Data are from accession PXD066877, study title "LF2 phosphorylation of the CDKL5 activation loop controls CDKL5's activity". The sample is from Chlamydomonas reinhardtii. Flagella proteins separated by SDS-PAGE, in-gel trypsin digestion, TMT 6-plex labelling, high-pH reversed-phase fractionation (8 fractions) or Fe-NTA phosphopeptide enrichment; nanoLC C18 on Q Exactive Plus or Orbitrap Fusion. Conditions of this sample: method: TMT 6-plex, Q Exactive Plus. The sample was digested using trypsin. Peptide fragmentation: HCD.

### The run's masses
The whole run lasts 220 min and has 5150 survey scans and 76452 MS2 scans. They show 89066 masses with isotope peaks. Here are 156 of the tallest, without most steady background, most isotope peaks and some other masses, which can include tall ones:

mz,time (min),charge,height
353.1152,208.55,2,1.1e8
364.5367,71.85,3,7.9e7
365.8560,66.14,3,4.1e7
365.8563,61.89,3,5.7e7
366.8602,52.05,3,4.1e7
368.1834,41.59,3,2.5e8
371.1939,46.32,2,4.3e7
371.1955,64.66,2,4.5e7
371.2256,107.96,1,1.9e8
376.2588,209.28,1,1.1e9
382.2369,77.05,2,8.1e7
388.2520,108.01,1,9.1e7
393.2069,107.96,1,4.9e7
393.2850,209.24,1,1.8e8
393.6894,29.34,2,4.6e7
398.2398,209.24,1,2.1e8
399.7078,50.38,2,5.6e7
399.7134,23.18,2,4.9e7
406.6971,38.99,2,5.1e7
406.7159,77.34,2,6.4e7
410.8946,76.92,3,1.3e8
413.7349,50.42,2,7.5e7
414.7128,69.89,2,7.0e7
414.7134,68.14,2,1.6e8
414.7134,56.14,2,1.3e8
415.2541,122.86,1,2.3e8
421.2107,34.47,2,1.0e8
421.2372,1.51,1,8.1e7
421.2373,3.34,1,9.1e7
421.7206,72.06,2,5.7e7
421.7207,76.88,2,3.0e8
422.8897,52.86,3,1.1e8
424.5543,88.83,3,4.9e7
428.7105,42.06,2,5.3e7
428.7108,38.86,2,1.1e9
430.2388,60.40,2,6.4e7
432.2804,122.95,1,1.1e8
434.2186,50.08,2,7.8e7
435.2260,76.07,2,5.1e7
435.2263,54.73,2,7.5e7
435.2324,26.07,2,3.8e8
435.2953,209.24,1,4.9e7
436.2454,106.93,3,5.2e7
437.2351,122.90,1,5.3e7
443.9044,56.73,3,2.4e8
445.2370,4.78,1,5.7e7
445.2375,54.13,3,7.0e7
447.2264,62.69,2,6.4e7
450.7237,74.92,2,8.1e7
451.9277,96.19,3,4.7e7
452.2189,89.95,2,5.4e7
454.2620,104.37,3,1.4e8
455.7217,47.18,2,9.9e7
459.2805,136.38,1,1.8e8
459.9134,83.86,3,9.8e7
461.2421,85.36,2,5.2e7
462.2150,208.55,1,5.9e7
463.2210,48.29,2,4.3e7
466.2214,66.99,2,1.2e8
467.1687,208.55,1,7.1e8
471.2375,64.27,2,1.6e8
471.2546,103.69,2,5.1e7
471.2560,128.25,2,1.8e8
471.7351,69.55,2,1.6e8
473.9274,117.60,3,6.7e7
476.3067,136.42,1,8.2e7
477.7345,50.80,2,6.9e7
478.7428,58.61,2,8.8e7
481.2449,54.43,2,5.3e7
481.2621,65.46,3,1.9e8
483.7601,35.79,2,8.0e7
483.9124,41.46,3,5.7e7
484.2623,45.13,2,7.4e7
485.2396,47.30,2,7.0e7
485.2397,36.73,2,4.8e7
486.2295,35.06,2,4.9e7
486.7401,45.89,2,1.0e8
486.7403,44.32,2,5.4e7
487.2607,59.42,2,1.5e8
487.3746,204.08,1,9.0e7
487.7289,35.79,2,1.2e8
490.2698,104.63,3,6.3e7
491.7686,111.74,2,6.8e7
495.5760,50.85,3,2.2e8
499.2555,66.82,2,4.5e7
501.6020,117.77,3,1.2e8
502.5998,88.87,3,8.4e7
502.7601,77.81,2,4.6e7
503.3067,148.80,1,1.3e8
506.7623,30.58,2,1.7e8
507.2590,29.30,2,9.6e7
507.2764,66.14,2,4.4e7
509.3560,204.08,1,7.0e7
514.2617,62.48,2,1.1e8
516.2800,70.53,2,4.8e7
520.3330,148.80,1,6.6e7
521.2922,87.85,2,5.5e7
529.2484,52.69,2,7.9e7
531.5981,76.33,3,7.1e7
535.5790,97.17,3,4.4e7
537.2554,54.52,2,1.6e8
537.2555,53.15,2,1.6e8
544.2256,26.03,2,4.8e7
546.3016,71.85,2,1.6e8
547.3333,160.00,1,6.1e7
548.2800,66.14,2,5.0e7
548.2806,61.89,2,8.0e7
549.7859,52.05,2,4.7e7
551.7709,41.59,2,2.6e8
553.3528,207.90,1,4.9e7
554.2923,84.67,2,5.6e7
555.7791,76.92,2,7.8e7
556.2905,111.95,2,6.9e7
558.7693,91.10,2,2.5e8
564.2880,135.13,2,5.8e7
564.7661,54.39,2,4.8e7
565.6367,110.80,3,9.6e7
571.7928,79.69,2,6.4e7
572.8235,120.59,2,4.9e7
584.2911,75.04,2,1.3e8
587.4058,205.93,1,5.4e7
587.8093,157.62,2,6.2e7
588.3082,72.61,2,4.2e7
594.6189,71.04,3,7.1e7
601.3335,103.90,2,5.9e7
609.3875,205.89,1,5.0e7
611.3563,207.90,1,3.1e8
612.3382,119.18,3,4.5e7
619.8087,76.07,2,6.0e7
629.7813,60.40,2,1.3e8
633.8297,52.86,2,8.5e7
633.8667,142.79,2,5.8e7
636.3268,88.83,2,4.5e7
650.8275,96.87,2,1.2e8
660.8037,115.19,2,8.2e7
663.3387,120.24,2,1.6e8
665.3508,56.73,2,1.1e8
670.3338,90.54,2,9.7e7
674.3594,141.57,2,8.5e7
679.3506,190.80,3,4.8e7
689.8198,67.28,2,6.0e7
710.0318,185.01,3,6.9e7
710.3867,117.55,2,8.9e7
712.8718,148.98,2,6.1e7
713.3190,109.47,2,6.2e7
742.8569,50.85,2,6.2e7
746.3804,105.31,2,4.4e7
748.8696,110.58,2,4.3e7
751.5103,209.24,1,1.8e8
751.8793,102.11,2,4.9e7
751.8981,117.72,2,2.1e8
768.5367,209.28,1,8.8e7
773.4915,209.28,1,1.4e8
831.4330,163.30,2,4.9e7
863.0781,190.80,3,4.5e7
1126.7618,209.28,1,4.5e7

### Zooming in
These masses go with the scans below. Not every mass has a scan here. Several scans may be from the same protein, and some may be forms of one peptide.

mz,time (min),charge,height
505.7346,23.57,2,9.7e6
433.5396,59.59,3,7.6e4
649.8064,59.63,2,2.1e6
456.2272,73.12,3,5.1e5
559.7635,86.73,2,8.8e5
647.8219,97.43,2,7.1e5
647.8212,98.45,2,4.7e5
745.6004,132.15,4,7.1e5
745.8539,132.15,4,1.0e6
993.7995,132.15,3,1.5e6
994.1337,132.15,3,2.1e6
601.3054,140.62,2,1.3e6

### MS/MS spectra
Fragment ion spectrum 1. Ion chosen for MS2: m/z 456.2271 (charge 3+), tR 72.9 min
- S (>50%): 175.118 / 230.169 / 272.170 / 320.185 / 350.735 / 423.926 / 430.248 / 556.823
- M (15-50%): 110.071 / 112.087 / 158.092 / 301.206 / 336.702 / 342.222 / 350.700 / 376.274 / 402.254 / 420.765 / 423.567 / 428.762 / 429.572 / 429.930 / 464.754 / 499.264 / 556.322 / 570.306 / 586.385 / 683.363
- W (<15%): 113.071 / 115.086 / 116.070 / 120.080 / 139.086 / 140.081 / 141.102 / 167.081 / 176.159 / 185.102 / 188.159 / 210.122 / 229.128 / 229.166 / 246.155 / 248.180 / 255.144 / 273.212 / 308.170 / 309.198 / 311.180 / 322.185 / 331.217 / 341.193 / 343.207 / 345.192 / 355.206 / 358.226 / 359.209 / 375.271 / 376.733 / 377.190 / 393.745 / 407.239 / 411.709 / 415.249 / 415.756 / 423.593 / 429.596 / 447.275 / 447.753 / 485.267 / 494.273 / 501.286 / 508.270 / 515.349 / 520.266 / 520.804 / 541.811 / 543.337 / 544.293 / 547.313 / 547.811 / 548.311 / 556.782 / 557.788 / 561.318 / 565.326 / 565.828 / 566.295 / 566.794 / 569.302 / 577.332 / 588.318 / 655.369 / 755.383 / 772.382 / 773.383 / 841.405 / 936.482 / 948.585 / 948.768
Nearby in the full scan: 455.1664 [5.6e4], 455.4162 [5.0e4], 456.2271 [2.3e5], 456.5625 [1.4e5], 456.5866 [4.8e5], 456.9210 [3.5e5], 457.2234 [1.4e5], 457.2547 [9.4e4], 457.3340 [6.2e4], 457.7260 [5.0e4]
Putative peptide: (tmt)-EANRLDS(ph)PR
Conf.: high, 99%
Peak labels: {"112.09": "immonium R-NH3", "158.09": "y1-NH3", "175.12": "y1", "230.17": "whole tag", "255.14": "y2-NH3", "272.17": "y2", "331.22": "a1", "341.19": "y3-H3PO4", "350.70": "b4++", "359.21": "b1", "402.25": "a2", "407.24": "b5++", "423.57": "prec-H3PO4+++", "430.25": "b2", "464.75": "b6++", "499.26": "b7-H3PO4++", "544.29": "b3", "569.30": "y5-H3PO4", "683.36": "b4-NH3"}

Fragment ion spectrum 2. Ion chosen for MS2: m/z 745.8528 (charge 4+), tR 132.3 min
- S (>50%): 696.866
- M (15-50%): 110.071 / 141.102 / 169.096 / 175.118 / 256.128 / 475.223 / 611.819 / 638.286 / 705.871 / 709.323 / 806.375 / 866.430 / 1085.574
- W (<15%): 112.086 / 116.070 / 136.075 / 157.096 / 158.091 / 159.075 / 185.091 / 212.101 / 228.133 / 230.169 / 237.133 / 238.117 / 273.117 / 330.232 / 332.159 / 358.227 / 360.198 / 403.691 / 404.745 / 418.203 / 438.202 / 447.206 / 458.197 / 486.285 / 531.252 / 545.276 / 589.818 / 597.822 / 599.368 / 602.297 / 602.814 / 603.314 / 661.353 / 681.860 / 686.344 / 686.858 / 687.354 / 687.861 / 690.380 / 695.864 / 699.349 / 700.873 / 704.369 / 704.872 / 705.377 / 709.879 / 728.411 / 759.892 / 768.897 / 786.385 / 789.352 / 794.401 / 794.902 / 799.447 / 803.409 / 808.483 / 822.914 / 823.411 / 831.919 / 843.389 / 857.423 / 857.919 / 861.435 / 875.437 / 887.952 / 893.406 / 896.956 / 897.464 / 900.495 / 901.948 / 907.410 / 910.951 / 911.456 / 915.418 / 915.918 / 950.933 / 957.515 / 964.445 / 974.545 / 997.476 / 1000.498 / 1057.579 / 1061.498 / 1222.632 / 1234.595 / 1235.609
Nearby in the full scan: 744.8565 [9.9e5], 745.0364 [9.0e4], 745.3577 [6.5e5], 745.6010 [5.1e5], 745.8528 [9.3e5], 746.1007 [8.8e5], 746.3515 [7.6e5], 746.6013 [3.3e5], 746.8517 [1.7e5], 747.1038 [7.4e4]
Putative peptide: (tmt)-QQLEATGQHVS(ph)QSGSAPASPAYGGADR with an M+1 precursor
Conf.: medium, 80%
Not ruled out: (tmt)-QQLEATGQHVSQS(ph)GSAPASPAYGGADR with an M+1 precursor (very low, 15%)
Too few site-determining ions to place the modification firmly.
Peak labels under the best match: {"110.07": "immonium H", "112.09": "immonium R-NH3", "136.08": "immonium Y", "141.10": "internal-AP-CO", "157.10": "internal-SP-CO", "158.09": "y1-NH3", "159.08": "internal-TG", "169.10": "internal-AP", "175.12": "y1", "185.09": "internal-SP", "230.17": "whole tag", "237.13": "internal-HV", "238.12": "y5++", "256.13": "internal-SAP", "273.12": "y2-NH3", "330.23": "a1", "332.16": "internal-PAY", "358.23": "b1", "403.69": "y8++", "418.20": "y4", "438.20": "y9-H2O++", "447.21": "y9++", "458.20": "y5-NH3", "475.22": "y5", "486.29": "b2", "531.25": "y11++", "599.37": "b3", "602.81": "b9-H2O++", "603.31": "b9-H2O++ iso1", "611.82": "b9++", "638.29": "y6", "661.35": "b10++", "695.86": "b11-H3PO4++", "709.32": "y7", "728.41": "b4", "759.89": "b12-H3PO4++", "789.35": "y8-NH3", "799.45": "b5", "803.41": "b13-H3PO4++", "806.38": "y8", "831.92": "b14-H3PO4++", "843.39": "b13-H2O++", "875.44": "b15-H3PO4++", "893.41": "y9", "900.50": "b6", "910.95": "b16-H3PO4++", "911.46": "b16-H3PO4++ iso1", "915.42": "b15-H2O++", "915.92": "b15-NH3++", "950.93": "b16-H2O++", "957.52": "b7", "964.45": "y10", "1057.58": "a8", "1061.50": "y11", "1085.57": "b8", "1222.63": "b9"}

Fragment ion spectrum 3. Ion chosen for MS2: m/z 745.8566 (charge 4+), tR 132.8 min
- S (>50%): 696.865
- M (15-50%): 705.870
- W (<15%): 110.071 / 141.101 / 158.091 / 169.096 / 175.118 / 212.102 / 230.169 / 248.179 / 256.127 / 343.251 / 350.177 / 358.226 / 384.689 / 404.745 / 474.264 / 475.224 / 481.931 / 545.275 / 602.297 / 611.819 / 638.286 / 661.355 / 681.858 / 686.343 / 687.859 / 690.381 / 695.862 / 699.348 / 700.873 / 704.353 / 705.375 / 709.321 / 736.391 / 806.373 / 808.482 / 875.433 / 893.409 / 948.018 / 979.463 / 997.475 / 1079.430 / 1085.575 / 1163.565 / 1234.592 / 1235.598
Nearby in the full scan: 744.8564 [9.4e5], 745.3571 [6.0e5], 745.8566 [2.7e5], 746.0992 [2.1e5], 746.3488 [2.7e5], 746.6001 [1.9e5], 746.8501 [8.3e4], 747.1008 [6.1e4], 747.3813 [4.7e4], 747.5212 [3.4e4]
Putative peptide: (tmt)-QQLEATGQHVS(ph)QSGSAPASPAYGGADR with an M+1 precursor
Conf.: medium, 65%
Not ruled out: (tmt)-QQLEATGQHVSQSGS(ph)APASPAYGGADR with an M+1 precursor (very low, 10%); (tmt)-QQLEATGQHVSQS(ph)GSAPASPAYGGADR with an M+1 precursor (very low, 10%)
Too few site-determining ions to place the modification firmly.
Peak labels under the best match: {"110.07": "immonium H", "158.09": "y1-NH3", "175.12": "y1", "230.17": "whole tag", "358.23": "b1", "475.22": "y5", "611.82": "b9++", "638.29": "y6", "661.36": "b10++", "695.86": "b11-H3PO4++", "709.32": "y7", "806.37": "y8", "875.43": "b15-H3PO4++", "893.41": "y9", "1085.58": "b8"}

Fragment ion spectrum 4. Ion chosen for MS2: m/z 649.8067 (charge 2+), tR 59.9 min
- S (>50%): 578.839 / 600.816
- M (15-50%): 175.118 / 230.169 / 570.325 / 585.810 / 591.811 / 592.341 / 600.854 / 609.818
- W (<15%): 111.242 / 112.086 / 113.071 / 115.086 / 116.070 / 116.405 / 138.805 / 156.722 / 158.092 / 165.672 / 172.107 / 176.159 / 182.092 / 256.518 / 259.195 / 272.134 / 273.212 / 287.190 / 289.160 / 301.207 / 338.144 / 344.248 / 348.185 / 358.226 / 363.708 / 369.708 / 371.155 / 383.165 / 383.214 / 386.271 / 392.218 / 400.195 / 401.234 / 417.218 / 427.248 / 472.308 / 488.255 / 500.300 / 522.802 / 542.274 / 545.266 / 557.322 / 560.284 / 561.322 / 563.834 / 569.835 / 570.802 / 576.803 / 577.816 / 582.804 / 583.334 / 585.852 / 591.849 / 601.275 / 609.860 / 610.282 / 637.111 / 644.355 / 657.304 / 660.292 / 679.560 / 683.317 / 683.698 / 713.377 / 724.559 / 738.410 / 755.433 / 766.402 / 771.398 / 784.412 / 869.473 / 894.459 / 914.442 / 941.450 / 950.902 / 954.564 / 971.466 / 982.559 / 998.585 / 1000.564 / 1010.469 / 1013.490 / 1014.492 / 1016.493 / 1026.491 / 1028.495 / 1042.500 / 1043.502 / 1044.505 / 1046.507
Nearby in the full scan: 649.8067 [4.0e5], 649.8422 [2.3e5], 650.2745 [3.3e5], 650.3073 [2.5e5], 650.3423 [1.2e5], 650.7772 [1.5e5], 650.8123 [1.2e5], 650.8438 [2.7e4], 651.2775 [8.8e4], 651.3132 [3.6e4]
Putative peptide: (tmt)-GGGVGSS(ph)AQGGR
Conf.: fairly high, 95%
Peak labels: {"112.09": "immonium R-NH3", "158.09": "y1-NH3", "175.12": "y1", "230.17": "whole tag", "259.20": "a1", "272.13": "y3-NH3", "287.19": "b1", "289.16": "y3", "400.20": "y4-NH3", "401.23": "b3", "417.22": "y4", "472.31": "a4", "488.26": "y5", "500.30": "b4", "557.32": "b5", "600.82": "prec-H3PO4++", "644.36": "b6", "713.38": "b7-H3PO4", "784.41": "b8-H3PO4", "914.44": "y11-H3PO4"}

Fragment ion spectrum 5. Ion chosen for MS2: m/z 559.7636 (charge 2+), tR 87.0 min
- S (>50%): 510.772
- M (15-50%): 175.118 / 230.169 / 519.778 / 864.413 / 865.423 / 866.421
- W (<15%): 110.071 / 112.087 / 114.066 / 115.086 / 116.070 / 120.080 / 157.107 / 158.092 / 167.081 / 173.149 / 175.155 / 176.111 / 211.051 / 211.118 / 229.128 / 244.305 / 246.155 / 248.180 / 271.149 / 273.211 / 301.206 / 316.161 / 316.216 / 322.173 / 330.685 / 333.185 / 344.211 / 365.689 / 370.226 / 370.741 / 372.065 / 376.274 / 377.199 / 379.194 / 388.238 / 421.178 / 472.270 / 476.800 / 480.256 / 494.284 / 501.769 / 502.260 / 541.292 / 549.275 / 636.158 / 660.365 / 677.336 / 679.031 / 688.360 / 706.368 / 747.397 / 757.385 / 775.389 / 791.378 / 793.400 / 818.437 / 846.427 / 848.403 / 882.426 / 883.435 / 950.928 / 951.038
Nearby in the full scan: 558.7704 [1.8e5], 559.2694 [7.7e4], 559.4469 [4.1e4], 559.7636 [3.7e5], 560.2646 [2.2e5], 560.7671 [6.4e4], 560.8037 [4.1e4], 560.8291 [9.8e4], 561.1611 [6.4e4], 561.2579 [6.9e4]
Putative peptide: (tmt)-NQS(ph)FSAR
Conf.: high, 99%
Peak labels: {"112.09": "immonium R-NH3", "120.08": "immonium F", "157.11": "y1-H2O", "158.09": "y1-NH3", "175.12": "y1", "229.13": "y2-NH3", "230.17": "whole tag", "246.16": "y2", "316.16": "y3-NH3", "316.22": "a1", "333.19": "y3", "344.21": "b1", "472.27": "b2", "480.26": "y4", "510.77": "prec-H3PO4++", "541.29": "b3-H3PO4", "549.28": "y5-H3PO4", "677.34": "y6-H3PO4", "688.36": "b4-H3PO4", "775.39": "b5-H3PO4", "846.43": "b6-H3PO4"}

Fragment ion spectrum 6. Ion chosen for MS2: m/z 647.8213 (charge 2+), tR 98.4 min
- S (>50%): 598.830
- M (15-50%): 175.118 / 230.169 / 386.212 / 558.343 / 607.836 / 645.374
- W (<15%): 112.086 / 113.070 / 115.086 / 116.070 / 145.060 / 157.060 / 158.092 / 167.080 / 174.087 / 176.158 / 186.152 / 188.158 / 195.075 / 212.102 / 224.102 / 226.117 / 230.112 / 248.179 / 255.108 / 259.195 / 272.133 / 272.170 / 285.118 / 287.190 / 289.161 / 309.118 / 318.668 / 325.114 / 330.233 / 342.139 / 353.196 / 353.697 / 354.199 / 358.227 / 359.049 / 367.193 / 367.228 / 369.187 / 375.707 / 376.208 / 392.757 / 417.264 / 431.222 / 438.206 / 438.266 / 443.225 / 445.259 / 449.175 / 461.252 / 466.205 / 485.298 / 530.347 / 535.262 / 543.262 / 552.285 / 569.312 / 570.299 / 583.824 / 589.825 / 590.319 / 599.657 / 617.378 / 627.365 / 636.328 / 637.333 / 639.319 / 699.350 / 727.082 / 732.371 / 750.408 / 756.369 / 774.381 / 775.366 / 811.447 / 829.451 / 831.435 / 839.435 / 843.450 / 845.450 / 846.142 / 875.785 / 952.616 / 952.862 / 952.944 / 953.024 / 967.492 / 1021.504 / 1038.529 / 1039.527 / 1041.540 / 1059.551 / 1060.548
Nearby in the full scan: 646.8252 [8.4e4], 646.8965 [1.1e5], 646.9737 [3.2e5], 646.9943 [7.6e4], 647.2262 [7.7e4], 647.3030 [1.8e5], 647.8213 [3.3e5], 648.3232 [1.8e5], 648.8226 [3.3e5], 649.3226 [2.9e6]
Putative peptide: (tmt)-GASLSPS(ph)PNR
Conf.: fairly high, 90%
Not ruled out: (tmt)-GASLS(ph)PSPNR (very low, 5%)
Too few site-determining ions to place the modification firmly.
Peak labels under the best match: {"112.09": "immonium R-NH3", "158.09": "y1-NH3", "175.12": "y1", "212.10": "internal-PN", "230.17": "whole tag", "259.20": "a1", "272.13": "y2-NH3", "287.19": "b1", "289.16": "y2", "330.23": "a2", "358.23": "b2", "369.19": "y3-NH3", "386.21": "y3", "417.26": "a3", "445.26": "b3", "530.35": "a4", "552.29": "y5-H3PO4", "558.34": "b4", "598.83": "prec-H3PO4++", "617.38": "a5", "627.37": "b5-H2O", "645.37": "b5", "811.45": "b7-H3PO4", "839.44": "y8-H3PO4"}

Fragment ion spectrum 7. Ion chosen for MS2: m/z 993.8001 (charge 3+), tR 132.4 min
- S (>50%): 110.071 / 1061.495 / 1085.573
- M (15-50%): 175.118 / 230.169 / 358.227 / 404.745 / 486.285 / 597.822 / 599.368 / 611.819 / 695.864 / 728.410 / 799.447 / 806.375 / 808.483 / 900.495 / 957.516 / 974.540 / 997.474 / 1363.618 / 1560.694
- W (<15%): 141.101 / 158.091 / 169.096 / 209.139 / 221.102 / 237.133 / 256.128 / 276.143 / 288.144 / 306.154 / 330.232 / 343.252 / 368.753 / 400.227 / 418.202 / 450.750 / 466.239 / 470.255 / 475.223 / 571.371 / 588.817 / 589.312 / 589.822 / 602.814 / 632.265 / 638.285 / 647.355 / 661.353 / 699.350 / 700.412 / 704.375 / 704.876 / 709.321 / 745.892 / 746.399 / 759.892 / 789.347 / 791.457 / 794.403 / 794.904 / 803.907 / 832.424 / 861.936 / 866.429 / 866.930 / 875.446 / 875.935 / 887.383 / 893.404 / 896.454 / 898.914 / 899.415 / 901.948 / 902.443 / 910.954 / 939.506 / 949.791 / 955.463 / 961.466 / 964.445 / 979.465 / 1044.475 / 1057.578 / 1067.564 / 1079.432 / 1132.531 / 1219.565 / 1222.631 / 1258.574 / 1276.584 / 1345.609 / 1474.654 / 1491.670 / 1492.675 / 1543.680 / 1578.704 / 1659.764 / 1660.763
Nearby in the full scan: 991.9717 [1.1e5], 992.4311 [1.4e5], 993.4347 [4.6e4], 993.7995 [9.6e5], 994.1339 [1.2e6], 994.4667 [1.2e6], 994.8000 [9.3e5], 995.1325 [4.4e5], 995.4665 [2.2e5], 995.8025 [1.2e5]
Putative peptide: (tmt)-QQLEATGQHVS(ph)QSGSAPASPAYGGADR
Conf.: high, 99%
Peak labels: {"110.07": "immonium H", "141.10": "internal-AP-CO", "158.09": "y1-NH3", "169.10": "internal-AP", "175.12": "y1", "209.14": "internal-HV-CO", "230.17": "whole tag", "237.13": "internal-HV", "256.13": "internal-SAP", "330.23": "a1", "358.23": "b1", "418.20": "y4", "475.22": "y5", "486.29": "b2", "571.37": "a3", "599.37": "b3", "602.81": "b9-H2O++", "611.82": "b9++", "638.29": "y6", "661.35": "b10++", "695.86": "b11-H3PO4++", "700.41": "a4", "709.32": "y7", "728.41": "b4", "759.89": "b12-H3PO4++", "789.35": "y8-NH3", "799.45": "b5", "806.38": "y8", "893.40": "y9", "898.91": "y19-H3PO4++", "899.42": "y19-H3PO4++ iso1", "900.50": "b6", "910.95": "b16-H3PO4++", "939.51": "b7-H2O", "957.52": "b7", "964.45": "y10", "1044.48": "y11-NH3", "1057.58": "a8", "1061.50": "y11", "1067.56": "b8-H2O", "1085.57": "b8", "1132.53": "y12", "1219.57": "y13", "1222.63": "b9", "1258.57": "y14-H2O", "1276.58": "y14", "1345.61": "b25++", "1363.62": "y15", "1474.65": "y16-NH3", "1491.67": "y16", "1492.68": "y16 iso1", "1560.69": "y17-H3PO4", "1659.76": "y18-H3PO4", "1660.76": "y18-H3PO4 iso1"}

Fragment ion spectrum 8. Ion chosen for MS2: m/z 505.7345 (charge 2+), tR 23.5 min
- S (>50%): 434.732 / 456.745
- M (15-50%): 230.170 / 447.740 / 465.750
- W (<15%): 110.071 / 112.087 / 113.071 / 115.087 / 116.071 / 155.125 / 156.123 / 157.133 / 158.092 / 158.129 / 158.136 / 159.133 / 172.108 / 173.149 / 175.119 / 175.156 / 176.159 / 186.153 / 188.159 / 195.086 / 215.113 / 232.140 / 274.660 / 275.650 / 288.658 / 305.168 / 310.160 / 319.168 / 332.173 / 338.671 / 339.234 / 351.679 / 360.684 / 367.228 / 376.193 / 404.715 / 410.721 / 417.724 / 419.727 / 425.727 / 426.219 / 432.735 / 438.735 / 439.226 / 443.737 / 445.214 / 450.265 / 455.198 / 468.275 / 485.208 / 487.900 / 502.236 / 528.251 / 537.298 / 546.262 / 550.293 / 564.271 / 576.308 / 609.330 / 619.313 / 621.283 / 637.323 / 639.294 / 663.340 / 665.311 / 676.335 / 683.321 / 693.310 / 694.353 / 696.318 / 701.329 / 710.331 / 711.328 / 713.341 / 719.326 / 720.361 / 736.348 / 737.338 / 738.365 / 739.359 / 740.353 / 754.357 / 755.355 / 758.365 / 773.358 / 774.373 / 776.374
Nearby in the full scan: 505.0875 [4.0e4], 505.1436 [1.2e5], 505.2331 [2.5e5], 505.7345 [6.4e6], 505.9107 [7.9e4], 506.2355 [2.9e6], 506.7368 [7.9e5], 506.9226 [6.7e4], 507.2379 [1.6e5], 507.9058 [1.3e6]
Putative peptide: (tmt)-HTS(ph)GSGR
Conf.: high, 98%
Peak labels: {"110.07": "immonium H", "112.09": "immonium R-NH3", "158.09": "y1-NH3", "175.12": "y1", "215.11": "y2-NH3", "230.17": "whole tag", "232.14": "y2", "319.17": "y3", "339.23": "a1", "367.23": "b1", "376.19": "y4", "445.21": "y5-H3PO4", "450.27": "b2-H2O", "456.75": "prec-H3PO4++", "468.28": "b2", "537.30": "b3-H3PO4", "546.26": "y6-H3PO4", "738.37": "b6-H3PO4"}

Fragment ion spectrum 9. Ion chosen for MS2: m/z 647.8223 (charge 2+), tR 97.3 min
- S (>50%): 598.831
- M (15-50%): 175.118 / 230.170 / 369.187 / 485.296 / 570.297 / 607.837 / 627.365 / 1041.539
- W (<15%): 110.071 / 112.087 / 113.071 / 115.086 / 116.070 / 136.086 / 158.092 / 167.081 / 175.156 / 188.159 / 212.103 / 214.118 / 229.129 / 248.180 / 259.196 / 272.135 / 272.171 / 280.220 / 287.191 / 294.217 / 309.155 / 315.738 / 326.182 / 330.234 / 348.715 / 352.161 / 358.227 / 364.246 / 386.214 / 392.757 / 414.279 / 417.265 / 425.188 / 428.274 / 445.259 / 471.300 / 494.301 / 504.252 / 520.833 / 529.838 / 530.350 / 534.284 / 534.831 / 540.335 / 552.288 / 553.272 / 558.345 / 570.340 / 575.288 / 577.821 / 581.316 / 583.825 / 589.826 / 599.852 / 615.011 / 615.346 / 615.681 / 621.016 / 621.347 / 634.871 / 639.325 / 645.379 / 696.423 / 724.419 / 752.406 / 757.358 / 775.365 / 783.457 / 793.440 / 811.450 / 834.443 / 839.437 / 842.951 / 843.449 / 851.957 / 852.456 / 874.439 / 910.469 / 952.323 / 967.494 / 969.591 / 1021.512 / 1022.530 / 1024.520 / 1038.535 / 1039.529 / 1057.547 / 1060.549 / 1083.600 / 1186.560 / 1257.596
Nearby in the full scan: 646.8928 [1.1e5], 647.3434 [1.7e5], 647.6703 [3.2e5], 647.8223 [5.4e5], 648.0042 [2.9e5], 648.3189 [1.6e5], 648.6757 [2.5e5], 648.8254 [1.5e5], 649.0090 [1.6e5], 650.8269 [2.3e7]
The same precursor as scan 6. A modification may sit on another residue here, which would move the fragments between the two sites. The peaks in common include that scan's b1, b2, b3, b4, y1 and y3.
Putative peptide: (tmt)-GASLS(ph)PSPNR
Conf.: high, 99%
Peak labels: {"112.09": "immonium R-NH3", "158.09": "y1-NH3", "175.12": "y1", "212.10": "internal-PN", "230.17": "whole tag", "259.20": "a1", "272.14": "y2-NH3", "287.19": "b1", "330.23": "a2", "358.23": "b2", "369.19": "y3-NH3", "386.21": "y3", "417.27": "a3", "445.26": "b3", "530.35": "a4", "540.34": "b4-H2O", "552.29": "y5-H2O", "553.27": "y5-NH3", "558.35": "b4", "570.30": "y5", "598.83": "prec-H3PO4++", "627.37": "b5-H3PO4", "639.33": "y6-H3PO4", "724.42": "b6-H3PO4", "752.41": "y7-H3PO4", "811.45": "b7-H3PO4", "839.44": "y8-H3PO4", "910.47": "y9-H3PO4"}

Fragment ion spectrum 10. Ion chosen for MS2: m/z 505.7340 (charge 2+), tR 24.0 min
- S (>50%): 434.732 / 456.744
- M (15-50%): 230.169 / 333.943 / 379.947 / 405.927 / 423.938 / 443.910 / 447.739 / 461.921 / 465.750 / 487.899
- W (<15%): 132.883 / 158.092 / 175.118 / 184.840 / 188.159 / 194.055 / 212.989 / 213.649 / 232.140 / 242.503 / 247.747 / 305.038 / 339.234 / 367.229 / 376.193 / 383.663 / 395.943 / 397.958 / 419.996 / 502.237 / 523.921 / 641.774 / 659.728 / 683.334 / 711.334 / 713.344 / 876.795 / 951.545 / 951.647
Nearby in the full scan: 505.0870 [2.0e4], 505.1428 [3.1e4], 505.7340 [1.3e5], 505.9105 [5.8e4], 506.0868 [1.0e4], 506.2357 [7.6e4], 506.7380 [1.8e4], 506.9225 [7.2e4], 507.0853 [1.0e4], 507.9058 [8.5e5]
Same precursor as scan 8. Shared peaks include that scan's b1, y1, y2 and y4.
Putative peptide: (tmt)-HTS(ph)GSGR
Conf.: low, 60%
Not ruled out: (tmt)-HT(ph)SGSGR (very low, 35%)
Too few site-determining ions to place the modification firmly.
Peak labels under the best match: {"158.09": "y1-NH3", "175.12": "y1", "230.17": "whole tag", "232.14": "y2", "339.23": "a1", "367.23": "b1", "376.19": "y4", "456.74": "prec-H3PO4++"}

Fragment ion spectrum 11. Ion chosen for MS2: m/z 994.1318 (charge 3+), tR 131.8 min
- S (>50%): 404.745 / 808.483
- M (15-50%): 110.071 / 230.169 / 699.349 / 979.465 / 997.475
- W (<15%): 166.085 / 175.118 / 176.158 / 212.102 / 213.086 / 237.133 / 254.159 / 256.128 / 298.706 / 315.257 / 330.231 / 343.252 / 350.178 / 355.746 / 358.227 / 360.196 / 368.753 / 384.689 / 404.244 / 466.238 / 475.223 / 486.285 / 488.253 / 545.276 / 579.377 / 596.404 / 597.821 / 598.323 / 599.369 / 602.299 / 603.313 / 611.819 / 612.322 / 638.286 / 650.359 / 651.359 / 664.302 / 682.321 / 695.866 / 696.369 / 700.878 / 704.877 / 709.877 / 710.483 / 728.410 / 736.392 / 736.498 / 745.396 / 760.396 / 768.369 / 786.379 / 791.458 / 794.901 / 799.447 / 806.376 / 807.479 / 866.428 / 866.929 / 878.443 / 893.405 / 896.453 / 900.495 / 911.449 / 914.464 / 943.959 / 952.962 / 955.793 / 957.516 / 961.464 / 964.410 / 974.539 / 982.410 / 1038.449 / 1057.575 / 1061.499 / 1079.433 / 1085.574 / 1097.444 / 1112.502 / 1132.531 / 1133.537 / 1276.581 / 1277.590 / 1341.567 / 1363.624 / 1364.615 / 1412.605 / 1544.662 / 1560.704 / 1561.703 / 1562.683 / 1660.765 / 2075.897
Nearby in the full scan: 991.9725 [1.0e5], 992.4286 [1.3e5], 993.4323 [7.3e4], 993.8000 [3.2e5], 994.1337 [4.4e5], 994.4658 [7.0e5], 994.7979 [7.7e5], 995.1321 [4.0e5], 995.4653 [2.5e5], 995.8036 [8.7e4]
Putative peptide: (tmt)-QQLEATGQHVS(ph)QSGSAPASPAYGGADR with an M+1 precursor
Conf.: medium, 80%
Not ruled out: (tmt)-QQLEATGQHVS(ph)Q(deam)SGSAPASPAYGGADR (very low, 15%)
The 1 Da shift has two readings: isotope or deamidation.
Peak labels under the best match: {"110.07": "immonium H", "175.12": "y1", "230.17": "whole tag", "256.13": "internal-SAP", "330.23": "a1", "358.23": "b1", "475.22": "y5", "486.29": "b2", "599.37": "b3", "611.82": "b9++", "612.32": "b9++ iso1", "638.29": "y6", "695.87": "b11-H3PO4++", "696.37": "b11-H3PO4++ iso1", "728.41": "b4", "799.45": "b5", "806.38": "y8", "893.41": "y9", "900.50": "b6", "957.52": "b7", "1057.58": "a8", "1061.50": "y11", "1085.57": "b8", "1132.53": "y12", "1133.54": "y12 iso1", "1276.58": "y14", "1277.59": "y14 iso1", "1363.62": "y15", "1560.70": "y17-H3PO4", "1561.70": "y17-H3PO4 iso1"}

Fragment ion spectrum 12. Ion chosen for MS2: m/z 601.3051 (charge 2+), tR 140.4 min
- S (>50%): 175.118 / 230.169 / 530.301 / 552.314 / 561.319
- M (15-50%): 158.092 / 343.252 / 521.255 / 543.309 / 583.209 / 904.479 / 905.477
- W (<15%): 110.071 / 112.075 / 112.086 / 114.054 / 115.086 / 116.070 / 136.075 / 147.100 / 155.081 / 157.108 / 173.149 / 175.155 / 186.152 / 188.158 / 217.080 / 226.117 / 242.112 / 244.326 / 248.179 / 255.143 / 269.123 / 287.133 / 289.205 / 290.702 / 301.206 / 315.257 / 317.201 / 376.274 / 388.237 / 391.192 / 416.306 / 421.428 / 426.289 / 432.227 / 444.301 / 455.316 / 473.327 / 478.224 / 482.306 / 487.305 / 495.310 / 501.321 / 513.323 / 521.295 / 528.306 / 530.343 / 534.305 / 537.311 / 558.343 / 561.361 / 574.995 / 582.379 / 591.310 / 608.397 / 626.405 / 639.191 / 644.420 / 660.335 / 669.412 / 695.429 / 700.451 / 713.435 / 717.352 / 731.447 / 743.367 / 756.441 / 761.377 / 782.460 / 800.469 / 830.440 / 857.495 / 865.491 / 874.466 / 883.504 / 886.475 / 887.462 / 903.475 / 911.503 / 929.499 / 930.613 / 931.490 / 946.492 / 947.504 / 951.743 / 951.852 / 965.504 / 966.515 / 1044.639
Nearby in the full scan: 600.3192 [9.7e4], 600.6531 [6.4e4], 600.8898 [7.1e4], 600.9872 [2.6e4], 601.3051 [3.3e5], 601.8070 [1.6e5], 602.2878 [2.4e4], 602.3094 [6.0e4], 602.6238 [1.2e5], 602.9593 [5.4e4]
Putative peptide: (tmt)-LTS(ph)LSSER
Conf.: high, 98%
Peak labels: {"112.09": "immonium R-NH3", "157.11": "y1-H2O", "158.09": "y1-NH3", "175.12": "y1", "230.17": "whole tag", "287.13": "y2-NH3", "315.26": "a1", "343.25": "b1", "391.19": "y3", "416.31": "a2", "426.29": "b2-H2O", "444.30": "b2", "478.22": "y4", "513.32": "b3-H3PO4", "552.31": "prec-H3PO4++", "591.31": "y5", "626.41": "b4-H3PO4", "660.34": "y6-H3PO4", "713.44": "b5-H3PO4", "761.38": "y7-H3PO4", "800.47": "b6-H3PO4"}

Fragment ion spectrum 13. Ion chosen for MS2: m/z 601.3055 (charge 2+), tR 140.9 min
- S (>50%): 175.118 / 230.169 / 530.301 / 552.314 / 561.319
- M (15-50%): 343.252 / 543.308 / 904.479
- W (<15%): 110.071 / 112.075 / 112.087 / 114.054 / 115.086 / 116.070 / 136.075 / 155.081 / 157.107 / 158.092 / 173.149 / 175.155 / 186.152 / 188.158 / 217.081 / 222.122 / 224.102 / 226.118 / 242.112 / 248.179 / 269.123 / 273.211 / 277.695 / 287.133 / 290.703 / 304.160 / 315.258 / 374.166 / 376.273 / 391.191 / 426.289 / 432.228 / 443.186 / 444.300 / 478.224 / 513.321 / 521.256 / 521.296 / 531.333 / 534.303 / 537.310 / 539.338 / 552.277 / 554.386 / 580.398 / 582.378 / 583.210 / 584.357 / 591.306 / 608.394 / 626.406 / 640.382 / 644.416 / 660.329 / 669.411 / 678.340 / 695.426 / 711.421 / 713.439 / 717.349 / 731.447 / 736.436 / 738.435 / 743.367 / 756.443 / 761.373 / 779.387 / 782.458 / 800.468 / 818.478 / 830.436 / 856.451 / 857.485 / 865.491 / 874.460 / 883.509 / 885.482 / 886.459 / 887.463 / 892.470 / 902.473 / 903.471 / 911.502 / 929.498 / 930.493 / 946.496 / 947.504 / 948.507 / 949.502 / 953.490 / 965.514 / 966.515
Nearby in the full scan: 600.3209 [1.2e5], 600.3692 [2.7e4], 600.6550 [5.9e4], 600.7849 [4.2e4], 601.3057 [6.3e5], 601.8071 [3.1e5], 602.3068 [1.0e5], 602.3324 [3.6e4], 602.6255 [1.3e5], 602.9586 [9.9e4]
Same precursor as scan 12. Shared peaks include scan 12's b1, b2, y1, y3, y4 and y5.
Putative peptide: (tmt)-LTS(ph)LSSER
Conf.: fairly high, 90%
Peak labels: {"112.09": "immonium R-NH3", "157.11": "y1-H2O", "158.09": "y1-NH3", "175.12": "y1", "230.17": "whole tag", "287.13": "y2-NH3", "304.16": "y2", "315.26": "a1", "343.25": "b1", "374.17": "y3-NH3", "391.19": "y3", "426.29": "b2-H2O", "444.30": "b2", "478.22": "y4", "513.32": "b3-H3PO4", "552.31": "prec-H3PO4++", "591.31": "y5", "626.41": "b4-H3PO4", "660.33": "y6-H3PO4", "713.44": "b5-H3PO4", "761.37": "y7-H3PO4", "800.47": "b6-H3PO4"}

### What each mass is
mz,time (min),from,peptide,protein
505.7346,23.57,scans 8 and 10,(tmt)-HTS(ph)GSGR,Flagellar associated protein (A0A2K3DN67)
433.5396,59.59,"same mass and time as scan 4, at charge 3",(tmt)-GGGVGSS(ph)AQGGR,Flagellar associated protein (A0A2K3DN67)
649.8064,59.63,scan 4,(tmt)-GGGVGSS(ph)AQGGR,Flagellar associated protein (A0A2K3DN67)
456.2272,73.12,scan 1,(tmt)-EANRLDS(ph)PR,UspA domain-containing protein (A0A2K3DB40)
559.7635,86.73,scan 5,(tmt)-NQS(ph)FSAR,UspA domain-containing protein (A0A2K3DB40)
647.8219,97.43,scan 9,(tmt)-GASLS(ph)PSPNR,Flagellar associated protein (A0A2K3DN67)
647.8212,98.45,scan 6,(tmt)-GASLSPS(ph)PNR (site uncertain),Flagellar associated protein (A0A2K3DN67)
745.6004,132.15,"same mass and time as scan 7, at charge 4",(tmt)-QQLEATGQHVS(ph)QSGSAPASPAYGGADR,Flagellar associated protein (A0A2K3DN67)
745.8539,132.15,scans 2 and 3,(tmt)-QQLEATGQHVS(ph)QSGSAPASPAYGGADR with an M+1 precursor (site uncertain),Flagellar associated protein (A0A2K3DN67)
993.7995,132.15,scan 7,(tmt)-QQLEATGQHVS(ph)QSGSAPASPAYGGADR,Flagellar associated protein (A0A2K3DN67)
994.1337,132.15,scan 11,(tmt)-QQLEATGQHVS(ph)QSGSAPASPAYGGADR with an M+1 precursor (uncertain),Flagellar associated protein (A0A2K3DN67)
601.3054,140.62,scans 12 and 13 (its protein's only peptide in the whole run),(tmt)-LTS(ph)LSSER,Ion transport domain-containing protein (A0A2K3DK55) (rests on one peptide)

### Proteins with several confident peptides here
- Scans 1 and 5: 2 peptides of UspA domain-containing protein (CHLRE_10g449700v5, A0A2K3DB40). These scans cover residues 37-43 and 618-626 of its 1735 residues.
- Scans 2, 3, 4, 6, 7, 8, 9, 10 and 11: 4 peptides of Flagellar associated protein (CHLRE_06g268650v5, A0A2K3DN67). These scans cover residues 253-279, 289-300 and 303-319 of its 401 residues.